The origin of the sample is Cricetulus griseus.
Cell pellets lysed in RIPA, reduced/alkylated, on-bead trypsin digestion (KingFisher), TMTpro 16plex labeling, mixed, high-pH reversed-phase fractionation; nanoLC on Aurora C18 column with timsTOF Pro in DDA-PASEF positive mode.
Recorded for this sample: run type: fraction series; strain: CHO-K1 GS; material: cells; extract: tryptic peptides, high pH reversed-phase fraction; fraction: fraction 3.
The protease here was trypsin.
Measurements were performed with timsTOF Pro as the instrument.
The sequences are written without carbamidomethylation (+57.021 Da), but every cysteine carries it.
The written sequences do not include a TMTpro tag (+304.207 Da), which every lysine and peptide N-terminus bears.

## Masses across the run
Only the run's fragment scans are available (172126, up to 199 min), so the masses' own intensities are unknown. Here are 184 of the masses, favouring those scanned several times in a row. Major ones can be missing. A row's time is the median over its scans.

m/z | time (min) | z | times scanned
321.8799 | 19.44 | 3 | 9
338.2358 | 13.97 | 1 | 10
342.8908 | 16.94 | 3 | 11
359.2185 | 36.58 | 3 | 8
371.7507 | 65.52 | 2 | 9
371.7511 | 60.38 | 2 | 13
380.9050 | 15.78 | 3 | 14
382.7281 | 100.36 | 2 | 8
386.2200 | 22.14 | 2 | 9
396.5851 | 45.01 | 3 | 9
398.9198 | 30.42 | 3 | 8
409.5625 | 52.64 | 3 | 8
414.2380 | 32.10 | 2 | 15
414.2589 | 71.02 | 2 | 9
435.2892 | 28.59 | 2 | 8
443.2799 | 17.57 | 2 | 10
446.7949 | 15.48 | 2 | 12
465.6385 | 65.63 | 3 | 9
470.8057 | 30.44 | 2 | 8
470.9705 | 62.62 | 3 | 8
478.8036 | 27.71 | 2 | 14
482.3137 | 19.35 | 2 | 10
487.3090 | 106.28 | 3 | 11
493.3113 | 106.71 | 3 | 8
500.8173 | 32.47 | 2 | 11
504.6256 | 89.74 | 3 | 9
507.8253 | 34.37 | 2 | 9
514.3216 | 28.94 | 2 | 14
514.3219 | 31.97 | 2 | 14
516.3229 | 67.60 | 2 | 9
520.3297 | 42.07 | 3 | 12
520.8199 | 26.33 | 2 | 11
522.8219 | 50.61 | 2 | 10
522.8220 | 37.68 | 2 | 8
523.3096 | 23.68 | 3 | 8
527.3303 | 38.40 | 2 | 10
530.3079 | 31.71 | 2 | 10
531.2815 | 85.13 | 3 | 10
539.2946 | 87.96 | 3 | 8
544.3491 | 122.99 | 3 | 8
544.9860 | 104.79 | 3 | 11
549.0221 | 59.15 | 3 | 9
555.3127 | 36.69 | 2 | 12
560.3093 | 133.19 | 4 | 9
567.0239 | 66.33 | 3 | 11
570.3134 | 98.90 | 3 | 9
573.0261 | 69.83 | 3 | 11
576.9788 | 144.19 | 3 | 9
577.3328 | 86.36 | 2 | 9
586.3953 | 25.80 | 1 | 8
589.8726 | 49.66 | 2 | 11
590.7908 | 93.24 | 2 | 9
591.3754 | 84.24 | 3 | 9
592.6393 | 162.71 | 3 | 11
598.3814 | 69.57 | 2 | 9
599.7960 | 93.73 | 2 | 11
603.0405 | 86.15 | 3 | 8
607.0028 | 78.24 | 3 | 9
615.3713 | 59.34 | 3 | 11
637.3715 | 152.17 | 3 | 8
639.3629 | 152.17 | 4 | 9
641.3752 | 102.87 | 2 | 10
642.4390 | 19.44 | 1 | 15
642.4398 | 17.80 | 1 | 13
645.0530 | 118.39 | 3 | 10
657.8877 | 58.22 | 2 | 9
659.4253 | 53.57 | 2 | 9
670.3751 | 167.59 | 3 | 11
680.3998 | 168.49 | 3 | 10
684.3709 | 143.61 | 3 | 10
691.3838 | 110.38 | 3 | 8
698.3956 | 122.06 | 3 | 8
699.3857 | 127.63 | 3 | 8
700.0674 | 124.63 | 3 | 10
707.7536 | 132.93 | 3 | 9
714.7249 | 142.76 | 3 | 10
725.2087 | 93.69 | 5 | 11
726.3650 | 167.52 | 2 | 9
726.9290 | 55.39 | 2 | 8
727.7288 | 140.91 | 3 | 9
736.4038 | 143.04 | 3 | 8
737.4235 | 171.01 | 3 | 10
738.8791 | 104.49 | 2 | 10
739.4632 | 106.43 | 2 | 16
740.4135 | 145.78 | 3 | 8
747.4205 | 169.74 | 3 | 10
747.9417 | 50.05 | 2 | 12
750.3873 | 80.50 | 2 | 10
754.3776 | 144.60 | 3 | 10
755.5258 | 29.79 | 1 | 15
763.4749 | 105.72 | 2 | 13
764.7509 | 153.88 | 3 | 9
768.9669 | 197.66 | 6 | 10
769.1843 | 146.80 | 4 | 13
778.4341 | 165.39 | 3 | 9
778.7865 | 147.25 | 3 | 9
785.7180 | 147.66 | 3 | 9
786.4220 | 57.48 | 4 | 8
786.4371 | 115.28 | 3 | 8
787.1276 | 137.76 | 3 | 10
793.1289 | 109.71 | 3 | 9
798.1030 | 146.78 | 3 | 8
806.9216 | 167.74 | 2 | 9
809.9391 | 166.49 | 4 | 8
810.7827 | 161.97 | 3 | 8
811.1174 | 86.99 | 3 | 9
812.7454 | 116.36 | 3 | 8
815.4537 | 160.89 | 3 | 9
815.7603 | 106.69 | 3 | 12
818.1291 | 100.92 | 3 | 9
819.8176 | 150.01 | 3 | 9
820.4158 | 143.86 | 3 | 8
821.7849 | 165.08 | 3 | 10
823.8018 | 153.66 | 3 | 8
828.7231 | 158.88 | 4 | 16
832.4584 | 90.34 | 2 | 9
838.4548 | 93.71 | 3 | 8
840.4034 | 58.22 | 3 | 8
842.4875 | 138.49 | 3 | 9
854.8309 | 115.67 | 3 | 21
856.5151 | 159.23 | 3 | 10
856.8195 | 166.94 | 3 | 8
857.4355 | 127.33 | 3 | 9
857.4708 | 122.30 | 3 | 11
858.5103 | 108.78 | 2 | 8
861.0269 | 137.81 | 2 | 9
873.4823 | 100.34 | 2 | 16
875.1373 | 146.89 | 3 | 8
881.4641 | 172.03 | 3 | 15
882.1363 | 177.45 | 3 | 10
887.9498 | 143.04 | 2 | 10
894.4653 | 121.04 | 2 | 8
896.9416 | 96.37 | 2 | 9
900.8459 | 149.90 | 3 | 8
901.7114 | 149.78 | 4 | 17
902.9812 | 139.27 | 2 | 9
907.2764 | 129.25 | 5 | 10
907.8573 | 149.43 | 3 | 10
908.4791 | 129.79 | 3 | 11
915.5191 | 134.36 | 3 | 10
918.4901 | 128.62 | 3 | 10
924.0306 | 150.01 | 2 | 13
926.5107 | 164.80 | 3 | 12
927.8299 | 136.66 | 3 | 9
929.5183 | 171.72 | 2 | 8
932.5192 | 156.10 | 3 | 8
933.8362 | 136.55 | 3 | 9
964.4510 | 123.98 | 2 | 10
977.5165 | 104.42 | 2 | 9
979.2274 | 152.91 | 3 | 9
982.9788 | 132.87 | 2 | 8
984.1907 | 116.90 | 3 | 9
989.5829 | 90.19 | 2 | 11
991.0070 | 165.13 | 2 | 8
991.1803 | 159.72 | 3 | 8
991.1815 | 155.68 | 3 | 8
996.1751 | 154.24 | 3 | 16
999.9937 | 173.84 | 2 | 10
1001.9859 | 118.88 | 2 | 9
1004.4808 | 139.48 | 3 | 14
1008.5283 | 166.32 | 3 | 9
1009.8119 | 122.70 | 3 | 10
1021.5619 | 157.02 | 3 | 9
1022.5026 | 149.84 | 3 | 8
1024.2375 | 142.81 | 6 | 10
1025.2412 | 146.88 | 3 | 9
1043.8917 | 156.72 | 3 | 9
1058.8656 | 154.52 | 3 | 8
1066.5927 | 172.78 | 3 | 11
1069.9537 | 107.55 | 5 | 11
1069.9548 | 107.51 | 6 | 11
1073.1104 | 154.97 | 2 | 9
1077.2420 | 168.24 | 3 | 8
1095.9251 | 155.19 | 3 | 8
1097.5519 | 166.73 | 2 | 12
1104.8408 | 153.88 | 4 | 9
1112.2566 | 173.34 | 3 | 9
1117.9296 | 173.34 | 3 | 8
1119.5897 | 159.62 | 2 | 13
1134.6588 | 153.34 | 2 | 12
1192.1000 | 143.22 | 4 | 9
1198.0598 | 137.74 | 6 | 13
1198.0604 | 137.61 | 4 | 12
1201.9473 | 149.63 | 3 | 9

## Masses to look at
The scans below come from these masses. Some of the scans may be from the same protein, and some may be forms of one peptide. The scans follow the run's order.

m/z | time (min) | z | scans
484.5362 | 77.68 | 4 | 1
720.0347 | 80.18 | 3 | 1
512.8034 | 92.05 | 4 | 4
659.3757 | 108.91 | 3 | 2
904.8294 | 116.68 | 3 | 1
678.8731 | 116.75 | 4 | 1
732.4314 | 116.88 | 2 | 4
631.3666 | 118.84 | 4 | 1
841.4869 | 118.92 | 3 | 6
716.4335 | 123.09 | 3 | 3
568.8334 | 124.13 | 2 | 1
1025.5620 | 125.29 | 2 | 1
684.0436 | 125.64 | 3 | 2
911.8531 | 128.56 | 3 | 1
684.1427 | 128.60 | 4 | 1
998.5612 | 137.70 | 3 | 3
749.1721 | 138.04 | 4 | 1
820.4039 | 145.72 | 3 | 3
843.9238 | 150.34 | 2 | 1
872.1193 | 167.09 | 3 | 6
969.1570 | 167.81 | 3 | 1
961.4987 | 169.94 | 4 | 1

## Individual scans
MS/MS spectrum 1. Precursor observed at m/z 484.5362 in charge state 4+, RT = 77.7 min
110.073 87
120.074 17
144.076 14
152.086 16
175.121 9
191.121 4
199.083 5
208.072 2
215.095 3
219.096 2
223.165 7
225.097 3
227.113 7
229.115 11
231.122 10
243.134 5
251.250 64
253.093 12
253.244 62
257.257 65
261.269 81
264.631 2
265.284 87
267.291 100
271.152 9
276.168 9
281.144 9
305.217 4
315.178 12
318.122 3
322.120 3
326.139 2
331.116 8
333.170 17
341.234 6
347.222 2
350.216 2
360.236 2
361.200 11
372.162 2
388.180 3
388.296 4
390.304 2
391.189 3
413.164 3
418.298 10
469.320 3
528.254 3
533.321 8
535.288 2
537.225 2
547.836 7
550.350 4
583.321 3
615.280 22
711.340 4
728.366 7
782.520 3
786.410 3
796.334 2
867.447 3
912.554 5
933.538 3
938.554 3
Interpretation: IDKEIISHDTR (probable)
From: NADH-cytochrome b5 reductase (H671_2g7251, A0A061IGK9)
Peak labels: 110.073 is immonium H; 175.121 is y1; 264.631 is y4(2+); 276.168 is y2; 390.304 is a1; 391.189 is y3; 418.298 is b1; 528.254 is y4; 533.321 is b2; 547.836 is b4(2+); 615.280 is y5; 711.340 is y6-17; 728.366 is y6

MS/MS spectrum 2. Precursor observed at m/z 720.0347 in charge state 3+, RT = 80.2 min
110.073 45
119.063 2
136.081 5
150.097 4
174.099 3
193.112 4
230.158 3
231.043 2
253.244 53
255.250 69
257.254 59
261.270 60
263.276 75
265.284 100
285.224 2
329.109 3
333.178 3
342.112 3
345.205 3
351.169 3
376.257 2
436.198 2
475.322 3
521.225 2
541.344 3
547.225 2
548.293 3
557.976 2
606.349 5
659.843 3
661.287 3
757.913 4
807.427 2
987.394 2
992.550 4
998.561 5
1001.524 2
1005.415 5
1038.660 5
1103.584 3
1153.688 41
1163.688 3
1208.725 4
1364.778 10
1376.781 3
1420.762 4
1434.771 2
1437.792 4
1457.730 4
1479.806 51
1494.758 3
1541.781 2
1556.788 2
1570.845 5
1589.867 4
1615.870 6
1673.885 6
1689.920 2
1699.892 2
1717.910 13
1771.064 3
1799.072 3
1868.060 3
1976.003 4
Interpretation: AVMKDPNDHTVCY (confident)
From: NADH-cytochrome b5 reductase (H671_2g7251, A0A061IGK9)
Peak labels: 110.073 is immonium H; 342.112 is y2; 376.257 is b1; 475.322 is b2; 606.349 is b3; 661.287 is y5-18; 987.394 is y8-18; 1005.415 is y8; 1038.660 is b4; 1153.688 is b5; 1364.778 is b7; 1479.806 is b8; 1689.920 is a10; 1699.892 is b10-18; 1717.910 is b10

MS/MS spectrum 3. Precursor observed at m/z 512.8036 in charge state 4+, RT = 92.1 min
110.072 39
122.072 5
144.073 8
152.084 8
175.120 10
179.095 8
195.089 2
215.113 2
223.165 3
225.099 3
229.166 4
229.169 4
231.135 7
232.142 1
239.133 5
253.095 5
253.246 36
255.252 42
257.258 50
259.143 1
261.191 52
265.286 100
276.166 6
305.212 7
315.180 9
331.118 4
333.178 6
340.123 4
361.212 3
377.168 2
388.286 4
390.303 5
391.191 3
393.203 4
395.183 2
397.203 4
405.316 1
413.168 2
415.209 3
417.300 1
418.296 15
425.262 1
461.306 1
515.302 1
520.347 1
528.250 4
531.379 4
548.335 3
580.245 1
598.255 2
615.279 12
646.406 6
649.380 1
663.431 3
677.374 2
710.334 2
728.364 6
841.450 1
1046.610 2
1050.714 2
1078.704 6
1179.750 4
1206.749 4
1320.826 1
Compared with scan 1, this peptide measures about 113.07 Da heavier. The peaks in common include scan 1's b1, y1, y2, y3, y4, y5 and y6. Shifted by that mass: scan 1's b2 to 646.406 (b3 here).
Interpretation: LIDKEIISHDTR (confident)
From: NADH-cytochrome b5 reductase (H671_2g7251, A0A061IGK9)
Peak labels: 110.072 is immonium H; 175.120 is y1; 276.166 is y2; 305.212 is cleaved tag; 340.123 is int(SHD); 390.303 is a1; 391.191 is y3; 418.296 is b1; 528.250 is y4; 531.379 is b2; 598.255 is y5-17; 615.279 is y5; 646.406 is b3; 677.374 is int(DKE); 728.364 is y6; 841.450 is y7; 1050.714 is a4; 1078.704 is b4; 1320.826 is b6

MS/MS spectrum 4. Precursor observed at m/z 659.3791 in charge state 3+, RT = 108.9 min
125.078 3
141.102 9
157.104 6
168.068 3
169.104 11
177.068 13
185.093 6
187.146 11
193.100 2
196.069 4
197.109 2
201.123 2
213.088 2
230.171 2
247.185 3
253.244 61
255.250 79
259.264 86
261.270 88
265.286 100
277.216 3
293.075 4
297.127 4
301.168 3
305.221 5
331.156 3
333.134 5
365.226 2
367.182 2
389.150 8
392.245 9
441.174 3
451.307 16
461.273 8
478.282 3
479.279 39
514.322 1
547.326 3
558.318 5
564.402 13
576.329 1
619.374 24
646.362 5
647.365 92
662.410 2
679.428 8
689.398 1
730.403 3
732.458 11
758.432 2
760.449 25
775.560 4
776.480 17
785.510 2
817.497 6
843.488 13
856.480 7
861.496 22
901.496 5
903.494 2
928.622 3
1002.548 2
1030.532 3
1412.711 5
Interpretation: SSPAITLEN[Ammonia-loss]PDIK (likely)
From: NADH-cytochrome b5 reductase (H671_2g7251, A0A061IGK9), if the peptide is right
Peak labels: 392.245 is b1; 479.279 is b2; 558.318 is y7(2+); 564.402 is y2; 576.329 is b3; 619.374 is a4; 647.365 is b4; 679.428 is y3; 732.458 is a5; 760.449 is b5; 776.480 is y4; 843.488 is b6-18; 861.496 is b6; 1002.548 is y6; 1412.711 is b11

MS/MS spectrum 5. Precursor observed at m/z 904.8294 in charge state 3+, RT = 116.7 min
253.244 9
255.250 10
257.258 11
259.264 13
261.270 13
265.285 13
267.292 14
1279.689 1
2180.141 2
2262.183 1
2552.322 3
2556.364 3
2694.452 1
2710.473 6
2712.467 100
Interpretation: IDGNLVIRPYTPVSSDDDK (possible)
From: NADH-cytochrome b5 reductase (H671_2g7251, A0A061IGK9), if the peptide is right
Peak labels: 2180.141 is y17; 2262.183 is b18; 2712.467 is precursor

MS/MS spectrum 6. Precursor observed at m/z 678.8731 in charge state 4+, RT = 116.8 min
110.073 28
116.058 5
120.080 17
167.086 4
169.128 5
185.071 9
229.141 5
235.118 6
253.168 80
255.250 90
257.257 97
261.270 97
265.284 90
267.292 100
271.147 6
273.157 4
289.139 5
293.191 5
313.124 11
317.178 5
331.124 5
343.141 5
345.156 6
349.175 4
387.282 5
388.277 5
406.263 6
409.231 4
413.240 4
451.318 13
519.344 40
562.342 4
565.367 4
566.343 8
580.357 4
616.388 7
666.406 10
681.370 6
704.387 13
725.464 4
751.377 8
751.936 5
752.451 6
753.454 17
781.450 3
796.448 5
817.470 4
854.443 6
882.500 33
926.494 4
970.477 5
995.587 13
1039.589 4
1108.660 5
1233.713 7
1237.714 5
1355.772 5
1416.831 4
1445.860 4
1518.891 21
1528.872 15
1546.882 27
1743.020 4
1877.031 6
Interpretation: IDGNLVIRPYTPVSSDDDK (probable)
From: NADH-cytochrome b5 reductase (H671_2g7251, A0A061IGK9)
Peak labels: 451.318 is y1; 566.343 is y2; 681.370 is y3; 704.387 is b4; 817.470 is b5; 1518.891 is a11; 1528.872 is b11-18; 1546.882 is b11; 1743.020 is b13

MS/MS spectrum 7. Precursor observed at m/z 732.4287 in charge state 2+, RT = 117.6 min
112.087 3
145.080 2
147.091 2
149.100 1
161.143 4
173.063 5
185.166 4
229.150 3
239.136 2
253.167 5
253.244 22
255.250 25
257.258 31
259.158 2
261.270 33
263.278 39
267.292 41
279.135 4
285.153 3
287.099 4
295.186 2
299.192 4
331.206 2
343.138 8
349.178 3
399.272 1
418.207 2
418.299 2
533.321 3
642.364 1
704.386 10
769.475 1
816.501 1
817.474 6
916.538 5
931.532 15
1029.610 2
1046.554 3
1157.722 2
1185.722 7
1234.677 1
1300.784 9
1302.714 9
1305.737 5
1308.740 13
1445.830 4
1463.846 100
Interpretation: IDGNLVIRPY (probable)
From: NADH-cytochrome b5 reductase (H671_2g7251, A0A061IGK9)
Peak labels: 112.087 is immonium R-17; 279.135 is y2; 418.207 is y3-17; 418.299 is b1; 533.321 is b2; 704.386 is b4; 817.474 is b5; 916.538 is b6; 931.532 is y8; 1029.610 is b7; 1046.554 is y9; 1157.722 is a8; 1185.722 is b8; 1463.846 is precursor

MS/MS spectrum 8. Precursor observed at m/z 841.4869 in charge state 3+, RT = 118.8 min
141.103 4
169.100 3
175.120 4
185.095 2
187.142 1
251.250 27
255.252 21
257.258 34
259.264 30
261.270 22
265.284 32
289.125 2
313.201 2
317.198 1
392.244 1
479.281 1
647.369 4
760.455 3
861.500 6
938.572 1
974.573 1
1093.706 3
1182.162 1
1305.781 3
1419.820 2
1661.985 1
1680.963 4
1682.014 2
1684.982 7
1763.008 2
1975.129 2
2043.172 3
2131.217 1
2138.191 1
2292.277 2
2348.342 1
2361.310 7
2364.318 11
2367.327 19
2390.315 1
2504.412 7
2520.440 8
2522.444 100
Interpretation: SSPAITLENPDIKYPLR (probable)
From: NADH-cytochrome b5 reductase (H671_2g7251, A0A061IGK9)
Peak labels: 175.120 is y1; 392.244 is b1; 479.281 is b2; 647.369 is b4; 760.455 is b5; 861.500 is b6; 974.573 is b7; 1093.706 is y6; 1305.781 is y8; 1419.820 is y9; 1661.985 is y11; 1763.008 is y12; 1975.129 is b13; 2131.217 is y16; 2138.191 is b14; 2348.342 is b16; 2522.444 is precursor

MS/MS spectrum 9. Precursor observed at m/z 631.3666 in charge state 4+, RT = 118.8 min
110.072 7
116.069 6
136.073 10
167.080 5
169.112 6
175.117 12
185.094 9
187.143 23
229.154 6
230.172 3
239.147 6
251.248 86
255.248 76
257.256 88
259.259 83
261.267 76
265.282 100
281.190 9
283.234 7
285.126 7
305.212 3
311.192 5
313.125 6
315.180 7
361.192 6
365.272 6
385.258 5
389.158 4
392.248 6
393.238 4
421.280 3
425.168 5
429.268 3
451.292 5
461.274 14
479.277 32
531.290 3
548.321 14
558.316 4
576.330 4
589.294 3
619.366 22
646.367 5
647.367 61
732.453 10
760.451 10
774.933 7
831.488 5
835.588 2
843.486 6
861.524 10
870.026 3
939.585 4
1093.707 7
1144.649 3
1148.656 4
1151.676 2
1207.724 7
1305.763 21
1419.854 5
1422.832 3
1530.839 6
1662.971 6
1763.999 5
The same neutral mass as scan 8, in a different charge state and at about the same time. Recurring here: scan 8's b1, b2, b4, b5, y1, y6 and y8.
Interpretation: SSPAITLENPDIKYPLR (confident)
From: NADH-cytochrome b5 reductase (H671_2g7251, A0A061IGK9)
Peak labels: 136.073 is immonium Y; 175.117 is y1; 305.212 is cleaved tag; 385.258 is y3; 392.248 is b1; 451.292 is a2; 461.274 is b2-18; 479.277 is b2; 531.290 is y4-17; 548.321 is y4; 558.316 is b3-18; 576.330 is b3; 647.367 is b4; 732.453 is a5; 760.451 is b5; 774.933 is y10(2+); 831.488 is y11(2+); 843.486 is b6-18; 1093.707 is y6; 1305.763 is y8; 1419.854 is y9; 1530.839 is y10-18

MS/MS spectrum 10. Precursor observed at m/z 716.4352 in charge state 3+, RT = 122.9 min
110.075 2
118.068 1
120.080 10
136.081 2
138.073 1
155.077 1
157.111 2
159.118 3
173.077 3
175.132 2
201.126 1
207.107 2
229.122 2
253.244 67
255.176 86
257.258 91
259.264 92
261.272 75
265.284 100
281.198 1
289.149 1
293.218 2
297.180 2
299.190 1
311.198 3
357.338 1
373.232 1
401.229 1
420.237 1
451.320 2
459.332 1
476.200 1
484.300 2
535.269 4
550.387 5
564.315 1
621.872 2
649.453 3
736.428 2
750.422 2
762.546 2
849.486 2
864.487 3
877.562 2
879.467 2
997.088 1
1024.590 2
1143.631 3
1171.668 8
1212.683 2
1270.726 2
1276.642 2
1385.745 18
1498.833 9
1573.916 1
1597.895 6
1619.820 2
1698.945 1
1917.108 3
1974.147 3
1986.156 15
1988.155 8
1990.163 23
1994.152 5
Interpretation: DDKGFVDLVVK (probable)
From: NADH-cytochrome b5 reductase (H671_2g7251, A0A061IGK9)
Peak labels: 120.080 is immonium F; 420.237 is b1; 451.320 is y1; 535.269 is b2; 550.387 is y2; 649.453 is y3; 762.546 is y4; 877.562 is y5; 1024.590 is b4; 1171.668 is b5; 1270.726 is b6; 1385.745 is b7; 1498.833 is b8; 1597.895 is b9

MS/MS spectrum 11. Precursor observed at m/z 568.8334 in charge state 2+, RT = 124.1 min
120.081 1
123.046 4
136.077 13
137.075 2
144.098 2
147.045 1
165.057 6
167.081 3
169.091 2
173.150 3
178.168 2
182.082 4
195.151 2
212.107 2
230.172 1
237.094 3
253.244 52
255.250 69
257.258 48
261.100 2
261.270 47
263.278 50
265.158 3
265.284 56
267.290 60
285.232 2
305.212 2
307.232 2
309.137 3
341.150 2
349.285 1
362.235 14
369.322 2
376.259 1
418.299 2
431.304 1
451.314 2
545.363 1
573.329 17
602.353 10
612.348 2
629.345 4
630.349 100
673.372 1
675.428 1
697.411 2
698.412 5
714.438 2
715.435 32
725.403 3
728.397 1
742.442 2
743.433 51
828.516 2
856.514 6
Interpretation: GPNGLLVY (confident)
From: NADH-cytochrome b5 reductase (H671_2g7251, A0A061IGK9)
Peak labels: 136.077 is immonium Y; 182.082 is y1; 305.212 is cleaved tag; 362.235 is b1; 573.329 is b3; 602.353 is a4; 612.348 is b4-18; 630.349 is b4; 715.435 is a5; 743.433 is b5; 856.514 is b6

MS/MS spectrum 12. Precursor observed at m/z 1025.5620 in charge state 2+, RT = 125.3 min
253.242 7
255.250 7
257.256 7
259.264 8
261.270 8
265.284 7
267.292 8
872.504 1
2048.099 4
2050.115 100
Interpretation: IDGNLVIRPYTPVSSD (possible)
From: NADH-cytochrome b5 reductase (H671_2g7251, A0A061IGK9), if the peptide is right
Peak labels: 2050.115 is precursor

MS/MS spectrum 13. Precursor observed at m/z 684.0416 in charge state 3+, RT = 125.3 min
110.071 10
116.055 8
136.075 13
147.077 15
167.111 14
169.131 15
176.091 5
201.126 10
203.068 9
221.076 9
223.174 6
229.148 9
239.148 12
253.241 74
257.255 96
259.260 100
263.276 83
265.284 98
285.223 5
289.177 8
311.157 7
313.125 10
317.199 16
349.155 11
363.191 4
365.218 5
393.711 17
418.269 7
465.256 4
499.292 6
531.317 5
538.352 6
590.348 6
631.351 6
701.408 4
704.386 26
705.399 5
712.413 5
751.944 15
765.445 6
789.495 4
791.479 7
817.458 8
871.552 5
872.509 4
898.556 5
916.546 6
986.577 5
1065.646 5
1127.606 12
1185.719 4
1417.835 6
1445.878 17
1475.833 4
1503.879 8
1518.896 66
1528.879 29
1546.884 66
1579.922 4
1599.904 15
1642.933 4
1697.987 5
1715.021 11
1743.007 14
Relative to scan 7, the neutral mass is about 586.26 Da heavier. Shared peaks include that scan's b4, b6 and b8.
Interpretation: IDGNLVIRPYTPVSSD (confident)
From: NADH-cytochrome b5 reductase (H671_2g7251, A0A061IGK9)
Peak labels: 136.075 is immonium Y; 203.068 is y2-18; 221.076 is y2; 590.348 is b3; 704.386 is b4; 916.546 is b6; 1185.719 is b8; 1518.896 is a11; 1528.879 is b11-18; 1546.884 is b11; 1715.021 is a13; 1743.007 is b13

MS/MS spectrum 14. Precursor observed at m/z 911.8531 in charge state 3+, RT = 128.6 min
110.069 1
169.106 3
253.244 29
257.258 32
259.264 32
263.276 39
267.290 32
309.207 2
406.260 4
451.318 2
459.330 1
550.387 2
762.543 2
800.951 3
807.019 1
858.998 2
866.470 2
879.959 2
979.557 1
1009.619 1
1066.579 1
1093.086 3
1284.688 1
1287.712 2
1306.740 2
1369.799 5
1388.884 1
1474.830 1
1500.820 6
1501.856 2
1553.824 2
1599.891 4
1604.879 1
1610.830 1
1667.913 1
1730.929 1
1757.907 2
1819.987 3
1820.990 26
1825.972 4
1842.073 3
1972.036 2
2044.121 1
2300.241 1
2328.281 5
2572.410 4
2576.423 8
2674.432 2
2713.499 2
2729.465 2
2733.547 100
Relative to scan 10, the neutral mass is about 586.25 Da heavier. The peaks in common include that scan's y1, y2 and y4. Shifted by that mass: scan 10's b4 to 1610.830 (b10 here), b5 to 1757.907 (b11 here), b7 to 1972.036 (b13 here).
Interpretation: TPVSSDDDKGFVDLVVK (probable)
From: NADH-cytochrome b5 reductase (H671_2g7251, A0A061IGK9)
Peak labels: 406.260 is b1; 451.318 is y1; 550.387 is y2; 762.543 is y4; 807.019 is y9(2+); 979.557 is y12(2+); 1066.579 is y14(2+); 1553.824 is b9; 1610.830 is b10; 1757.907 is b11; 1972.036 is b13; 2328.281 is y16; 2733.547 is precursor

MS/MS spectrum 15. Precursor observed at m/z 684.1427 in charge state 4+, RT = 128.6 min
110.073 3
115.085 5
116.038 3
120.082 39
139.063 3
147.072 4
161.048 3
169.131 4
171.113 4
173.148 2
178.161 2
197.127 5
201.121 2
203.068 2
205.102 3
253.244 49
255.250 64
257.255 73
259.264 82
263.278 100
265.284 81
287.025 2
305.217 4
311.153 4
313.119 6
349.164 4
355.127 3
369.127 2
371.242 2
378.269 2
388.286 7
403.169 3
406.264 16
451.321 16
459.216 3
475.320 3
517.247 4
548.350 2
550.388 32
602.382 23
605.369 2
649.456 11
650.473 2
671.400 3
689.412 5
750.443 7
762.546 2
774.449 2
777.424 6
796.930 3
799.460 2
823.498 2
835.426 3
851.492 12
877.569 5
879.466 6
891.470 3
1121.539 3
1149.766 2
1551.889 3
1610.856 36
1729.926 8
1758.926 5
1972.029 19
Same neutral mass as scan 14, in a different charge state and at about the same time. Shared peaks include scan 14's b1, b10, b13, y1, y2 and y4.
Interpretation: TPVSSDDDKGFVDLVVK (confident)
From: NADH-cytochrome b5 reductase (H671_2g7251, A0A061IGK9)
Peak labels: 120.082 is immonium F; 305.217 is cleaved tag; 378.269 is a1; 406.264 is b1; 451.321 is y1; 475.320 is a2; 550.388 is y2; 602.382 is b3; 649.456 is y3; 671.400 is b4-18; 689.412 is b4; 762.546 is y4; 777.424 is b9(2+); 796.930 is b10-18(2+); 877.569 is y5; 879.466 is b11(2+); 891.470 is b6; 1121.539 is b8; 1610.856 is b10; 1972.029 is b13

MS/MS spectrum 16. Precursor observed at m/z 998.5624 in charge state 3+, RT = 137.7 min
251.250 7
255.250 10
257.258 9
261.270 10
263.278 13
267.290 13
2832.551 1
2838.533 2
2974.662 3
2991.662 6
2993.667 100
Interpretation: PYTPVSSDDDKGFVDLVVK (possible)
From: NADH-cytochrome b5 reductase (H671_2g7251, A0A061IGK9), if the peptide is right
Peak labels: 2993.667 is precursor

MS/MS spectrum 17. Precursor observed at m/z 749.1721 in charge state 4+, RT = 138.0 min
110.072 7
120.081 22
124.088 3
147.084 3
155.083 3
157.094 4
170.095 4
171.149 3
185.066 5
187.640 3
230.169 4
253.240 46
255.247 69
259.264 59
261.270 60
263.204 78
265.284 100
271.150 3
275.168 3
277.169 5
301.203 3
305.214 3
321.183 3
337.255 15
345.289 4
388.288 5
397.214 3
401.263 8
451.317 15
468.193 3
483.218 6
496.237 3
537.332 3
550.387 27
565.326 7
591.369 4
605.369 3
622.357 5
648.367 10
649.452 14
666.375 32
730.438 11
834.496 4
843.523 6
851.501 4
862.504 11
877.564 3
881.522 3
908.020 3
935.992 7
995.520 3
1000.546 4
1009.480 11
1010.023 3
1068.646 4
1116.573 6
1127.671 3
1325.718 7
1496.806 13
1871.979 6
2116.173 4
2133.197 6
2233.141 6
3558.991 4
Compared with scan 15, this peptide measures about 260.12 Da heavier. Shared peaks include scan 15's y1, y2, y3 and y5. Moved by the same mass: scan 15's b1 to 666.375 (b3 here), b3 to 862.504 (b5 here).
Interpretation: PYTPVSSDDDKGFVDLVVK (confident)
From: NADH-cytochrome b5 reductase (H671_2g7251, A0A061IGK9)
Peak labels: 120.081 is immonium F; 305.214 is cleaved tag; 451.317 is y1; 537.332 is a2; 550.387 is y2; 565.326 is b2; 648.367 is b3-18; 649.452 is y3; 666.375 is b3; 834.496 is a5; 862.504 is b5; 877.564 is y5; 935.992 is b12(2+); 1116.573 is b15(2+)

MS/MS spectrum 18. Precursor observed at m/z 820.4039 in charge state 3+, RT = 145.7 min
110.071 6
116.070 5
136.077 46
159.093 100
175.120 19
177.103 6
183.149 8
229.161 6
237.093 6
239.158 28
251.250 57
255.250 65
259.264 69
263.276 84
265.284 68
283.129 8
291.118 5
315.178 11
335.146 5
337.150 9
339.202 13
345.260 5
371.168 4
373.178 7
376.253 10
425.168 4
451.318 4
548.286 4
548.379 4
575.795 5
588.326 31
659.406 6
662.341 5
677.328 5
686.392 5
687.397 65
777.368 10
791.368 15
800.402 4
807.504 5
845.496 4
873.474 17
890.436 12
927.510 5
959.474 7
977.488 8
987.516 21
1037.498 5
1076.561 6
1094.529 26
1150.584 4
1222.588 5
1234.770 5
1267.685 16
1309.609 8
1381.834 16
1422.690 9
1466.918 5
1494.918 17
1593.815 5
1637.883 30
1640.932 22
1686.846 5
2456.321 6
Interpretation: APDVWNYSQGFVNEEMIR (confident)
From: NADH-cytochrome b5 reductase (H671_2g7251, A0A061IGK9)
Peak labels: 136.077 is immonium Y; 159.093 is immonium W; 175.120 is y1; 376.253 is b1; 548.286 is y4; 588.326 is b3; 659.406 is a4; 677.328 is y5; 687.397 is b4; 791.368 is y6; 873.474 is b5; 890.436 is y7; 987.516 is b6; 1037.498 is y8; 1094.529 is y9; 1150.584 is b7; 1222.588 is y10; 1309.609 is y11; 1422.690 is b10

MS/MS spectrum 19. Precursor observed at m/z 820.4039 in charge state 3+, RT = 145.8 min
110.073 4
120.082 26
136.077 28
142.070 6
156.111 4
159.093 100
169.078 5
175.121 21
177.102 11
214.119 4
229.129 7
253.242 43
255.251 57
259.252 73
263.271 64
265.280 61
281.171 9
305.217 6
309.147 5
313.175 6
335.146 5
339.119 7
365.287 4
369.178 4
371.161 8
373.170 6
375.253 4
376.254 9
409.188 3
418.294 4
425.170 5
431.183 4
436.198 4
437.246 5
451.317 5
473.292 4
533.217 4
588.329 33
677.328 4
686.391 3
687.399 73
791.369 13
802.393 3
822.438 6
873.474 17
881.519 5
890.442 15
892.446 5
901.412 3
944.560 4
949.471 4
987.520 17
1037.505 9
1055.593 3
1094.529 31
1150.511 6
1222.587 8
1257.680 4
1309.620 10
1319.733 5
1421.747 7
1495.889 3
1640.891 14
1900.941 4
The same precursor as scan 18 and at about the same time. Shared peaks include scan 18's y1, y5, y6, y7, y8, y9, y10 and y11.
Interpretation: APDVWNYSQGFVNEEMIR (confident)
From: NADH-cytochrome b5 reductase (H671_2g7251, A0A061IGK9)
Peak labels: 120.082 is immonium F; 136.077 is immonium Y; 159.093 is immonium W; 175.121 is y1; 214.119 is int(VN); 376.254 is b1; 588.329 is b3; 677.328 is y5; 687.399 is b4; 791.369 is y6; 873.474 is b5; 890.442 is y7; 987.520 is b6; 1037.505 is y8; 1094.529 is y9; 1222.587 is y10; 1309.620 is y11

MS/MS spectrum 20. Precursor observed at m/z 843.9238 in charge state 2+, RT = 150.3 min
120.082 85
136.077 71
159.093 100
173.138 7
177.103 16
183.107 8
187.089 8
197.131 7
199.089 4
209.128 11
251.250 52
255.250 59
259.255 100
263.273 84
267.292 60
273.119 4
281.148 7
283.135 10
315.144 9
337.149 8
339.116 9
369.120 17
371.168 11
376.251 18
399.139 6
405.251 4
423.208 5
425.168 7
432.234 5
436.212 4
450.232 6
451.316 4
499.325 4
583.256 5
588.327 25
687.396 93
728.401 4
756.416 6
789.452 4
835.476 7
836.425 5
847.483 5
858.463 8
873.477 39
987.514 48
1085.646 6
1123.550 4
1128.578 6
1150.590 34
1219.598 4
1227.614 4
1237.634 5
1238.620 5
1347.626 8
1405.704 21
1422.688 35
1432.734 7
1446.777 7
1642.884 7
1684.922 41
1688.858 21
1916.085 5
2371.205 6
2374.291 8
Relative to scan 18, the neutral mass is about 772.36 Da lighter. Recurring here: scan 18's b1, b3, b4, b5, b6, b7 and b10. Moved by the same mass: scan 18's y10 to 450.232 (y4 here).
Interpretation: APDVWNYSQGFV (confident)
From: NADH-cytochrome b5 reductase (H671_2g7251, A0A061IGK9)
Peak labels: 120.082 is immonium F; 136.077 is immonium Y; 159.093 is immonium W; 273.119 is int(SQG); 376.251 is b1; 450.232 is y4; 588.327 is b3; 687.396 is b4; 873.477 is b5; 987.514 is b6; 1150.590 is b7; 1219.598 is b8-18; 1422.688 is b10

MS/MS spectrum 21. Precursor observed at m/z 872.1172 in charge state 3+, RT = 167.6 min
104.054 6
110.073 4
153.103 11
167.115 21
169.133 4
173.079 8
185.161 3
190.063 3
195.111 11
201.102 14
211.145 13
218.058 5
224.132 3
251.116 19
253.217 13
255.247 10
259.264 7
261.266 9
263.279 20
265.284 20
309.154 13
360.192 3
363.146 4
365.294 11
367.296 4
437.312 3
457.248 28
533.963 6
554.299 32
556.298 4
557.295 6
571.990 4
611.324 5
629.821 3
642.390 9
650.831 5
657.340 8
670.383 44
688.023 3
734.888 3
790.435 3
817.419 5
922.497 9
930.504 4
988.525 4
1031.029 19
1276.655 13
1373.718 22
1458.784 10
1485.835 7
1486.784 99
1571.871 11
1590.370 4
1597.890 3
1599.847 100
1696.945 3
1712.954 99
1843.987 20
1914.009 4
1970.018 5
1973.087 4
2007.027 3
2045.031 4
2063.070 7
Interpretation: DHLPPPGEEPLILMCGPPPMI (confident)
From: NADH-cytochrome b5 reductase (H671_2g7251, A0A061IGK9)
Peak labels: 104.054 is immonium M; 110.073 is immonium H; 190.063 is int(CG-28); 195.111 is int(PP); 211.145 is int(LP); 218.058 is int(CG); 360.192 is y3; 437.312 is int(PLIL); 457.248 is y4; 554.299 is y5; 557.295 is b2; 611.324 is y6; 629.821 is b9-18(2+); 642.390 is a3; 670.383 is b3; 734.888 is b11-18(2+); 922.497 is b14(2+); 1031.029 is b16(2+); 1276.655 is b9; 1373.718 is b10; 1458.784 is a11; 1486.784 is b11; 1571.871 is a12; 1599.847 is b12; 1712.954 is b13; 1843.987 is b14

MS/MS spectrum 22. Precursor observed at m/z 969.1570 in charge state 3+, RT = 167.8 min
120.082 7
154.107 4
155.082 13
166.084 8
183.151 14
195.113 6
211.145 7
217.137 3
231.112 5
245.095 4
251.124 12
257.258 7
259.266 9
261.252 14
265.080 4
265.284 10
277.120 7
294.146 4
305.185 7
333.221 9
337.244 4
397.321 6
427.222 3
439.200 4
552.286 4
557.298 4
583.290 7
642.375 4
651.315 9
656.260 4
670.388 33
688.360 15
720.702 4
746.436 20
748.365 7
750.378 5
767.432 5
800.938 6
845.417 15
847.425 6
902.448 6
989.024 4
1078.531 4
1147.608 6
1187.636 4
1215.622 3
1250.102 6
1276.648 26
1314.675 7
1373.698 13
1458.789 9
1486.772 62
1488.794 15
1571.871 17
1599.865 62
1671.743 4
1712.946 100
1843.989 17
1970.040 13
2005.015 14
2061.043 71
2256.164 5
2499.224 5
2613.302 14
Against scan 21, the neutral mass is about 291.12 Da heavier. The peaks in common include scan 21's b2, b3, b9, b10, b11, b12, b13 and b14. Moved by the same mass: that scan's y3 to 651.315 (y5 here), y4 to 748.365 (y6 here), y5 to 845.417 (y7 here), y6 to 902.448 (y8 here).
Interpretation: DHLPPPGEEPLILMCGPPPM[Oxidation]IQF (probable); DHLPPPGEEPLILMCGPPP[Oxidation]MIQF (unlikely)
The site of the modification is ambiguous.
From: NADH-cytochrome b5 reductase (H671_2g7251, A0A061IGK9)
Peak labels under the best match: 120.082 is immonium F; 155.082 is int(PG); 166.084 is y1; 195.113 is int(PP); 211.145 is int(LP); 245.095 is int(PM[Oxidation]); 277.120 is y2-17; 294.146 is y2; 439.200 is int(PPPM[Oxidation]); 552.286 is int(PPPM[Oxidation]I); 557.298 is b2; 583.290 is int(PPM[Oxidation]IQ); 651.315 is y5; 670.388 is b3; 748.365 is y6; 767.432 is b4; 845.417 is y7; 902.448 is y8; 1147.608 is b8; 1250.102 is b20(2+); 1276.648 is b9; 1373.698 is b10; 1458.789 is a11; 1486.772 is b11; 1571.871 is a12; 1599.865 is b12; 1712.946 is b13; 1843.989 is b14; 2061.043 is b16; 2499.224 is b20

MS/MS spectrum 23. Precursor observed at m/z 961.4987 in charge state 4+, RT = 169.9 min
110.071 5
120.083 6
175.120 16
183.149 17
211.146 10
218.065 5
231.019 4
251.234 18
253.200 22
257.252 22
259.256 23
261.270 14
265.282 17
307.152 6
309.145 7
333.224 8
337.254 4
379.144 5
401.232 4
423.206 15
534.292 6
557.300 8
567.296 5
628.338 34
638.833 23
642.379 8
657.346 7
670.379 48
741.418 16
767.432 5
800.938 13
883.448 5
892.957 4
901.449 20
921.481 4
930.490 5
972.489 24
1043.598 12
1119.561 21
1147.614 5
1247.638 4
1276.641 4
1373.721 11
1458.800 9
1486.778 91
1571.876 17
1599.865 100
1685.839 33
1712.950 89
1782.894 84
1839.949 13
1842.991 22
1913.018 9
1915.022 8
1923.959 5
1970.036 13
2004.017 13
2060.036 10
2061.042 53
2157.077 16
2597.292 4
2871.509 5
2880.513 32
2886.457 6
Against scan 21, the neutral mass is about 1228.64 Da heavier. Recurring here: scan 21's b2, b3, b9, b10, b11, b12 and b13. Moved by the same mass: that scan's y6 to 1839.949 (y16 here).
Interpretation: DHLPPPGEEPLILMCGPPPMIQFACLPNLER (probable)
From: NADH-cytochrome b5 reductase (H671_2g7251, A0A061IGK9)
Peak labels: 110.071 is immonium H; 120.083 is immonium F; 175.120 is y1; 379.144 is int(FAC); 423.206 is int(PPPM); 557.300 is b2; 567.296 is int(PPMIQ); 628.338 is y5; 638.833 is b9(2+); 642.379 is a3; 670.379 is b3; 741.418 is y6; 767.432 is b4; 883.448 is y7-18; 901.449 is y7; 972.489 is y8; 1119.561 is y9; 1147.614 is b8; 1247.638 is y10; 1276.641 is b9; 1373.721 is b10; 1486.778 is b11; 1571.876 is a12; 1599.865 is b12; 1685.839 is y14; 1712.950 is b13; 1782.894 is y15; 1839.949 is y16; 2004.017 is b15; 2061.042 is b16

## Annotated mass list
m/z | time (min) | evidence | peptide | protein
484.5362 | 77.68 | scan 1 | IDKEIISHDTR | NADH-cytochrome b5 reductase (A0A061IGK9)
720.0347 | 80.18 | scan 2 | AVMKDPNDHTVCY | NADH-cytochrome b5 reductase (A0A061IGK9)
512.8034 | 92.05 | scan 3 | LIDKEIISHDTR | NADH-cytochrome b5 reductase (A0A061IGK9)
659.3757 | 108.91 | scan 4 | SSPAITLEN[Ammonia-loss]PDIK (uncertain) | NADH-cytochrome b5 reductase (A0A061IGK9), if the peptide is right
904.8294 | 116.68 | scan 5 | IDGNLVIRPYTPVSSDDDK (uncertain) | NADH-cytochrome b5 reductase (A0A061IGK9), if the peptide is right
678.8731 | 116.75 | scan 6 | IDGNLVIRPYTPVSSDDDK | NADH-cytochrome b5 reductase (A0A061IGK9)
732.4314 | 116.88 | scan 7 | IDGNLVIRPY | NADH-cytochrome b5 reductase (A0A061IGK9)
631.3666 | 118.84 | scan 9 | SSPAITLENPDIKYPLR | NADH-cytochrome b5 reductase (A0A061IGK9)
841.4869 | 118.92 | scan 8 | SSPAITLENPDIKYPLR | NADH-cytochrome b5 reductase (A0A061IGK9)
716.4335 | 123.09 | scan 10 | DDKGFVDLVVK | NADH-cytochrome b5 reductase (A0A061IGK9)
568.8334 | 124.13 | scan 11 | GPNGLLVY | NADH-cytochrome b5 reductase (A0A061IGK9)
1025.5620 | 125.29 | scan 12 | IDGNLVIRPYTPVSSD (uncertain) | NADH-cytochrome b5 reductase (A0A061IGK9), if the peptide is right
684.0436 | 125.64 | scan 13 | IDGNLVIRPYTPVSSD | NADH-cytochrome b5 reductase (A0A061IGK9)
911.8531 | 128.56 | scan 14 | TPVSSDDDKGFVDLVVK | NADH-cytochrome b5 reductase (A0A061IGK9)
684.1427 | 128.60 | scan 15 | TPVSSDDDKGFVDLVVK | NADH-cytochrome b5 reductase (A0A061IGK9)
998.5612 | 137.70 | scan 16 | PYTPVSSDDDKGFVDLVVK (uncertain) | NADH-cytochrome b5 reductase (A0A061IGK9), if the peptide is right
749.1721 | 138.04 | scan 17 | PYTPVSSDDDKGFVDLVVK | NADH-cytochrome b5 reductase (A0A061IGK9)
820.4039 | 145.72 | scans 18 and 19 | APDVWNYSQGFVNEEMIR | NADH-cytochrome b5 reductase (A0A061IGK9)
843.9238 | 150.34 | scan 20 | APDVWNYSQGFV | NADH-cytochrome b5 reductase (A0A061IGK9)
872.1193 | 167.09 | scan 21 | DHLPPPGEEPLILMCGPPPMI | NADH-cytochrome b5 reductase (A0A061IGK9)
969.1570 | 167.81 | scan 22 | DHLPPPGEEPLILMCGPPPM[Oxidation]IQF (site uncertain) | NADH-cytochrome b5 reductase (A0A061IGK9)
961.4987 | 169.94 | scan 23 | DHLPPPGEEPLILMCGPPPMIQFACLPNLER | NADH-cytochrome b5 reductase (A0A061IGK9)

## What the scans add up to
- Scans 1, 2, 3, 6, 7, 8, 9, 10, 11, 13, 14, 15, 17, 18, 19, 20, 21, 22 and 23: 16 peptides of NADH-cytochrome b5 reductase (H671_2g7251, A0A061IGK9). These scans cover residues 64-92, 119-145, 178-185, 227-239 and 276-324 of its 335 residues. Scans 4, 5, 12 and 16 may belong here too.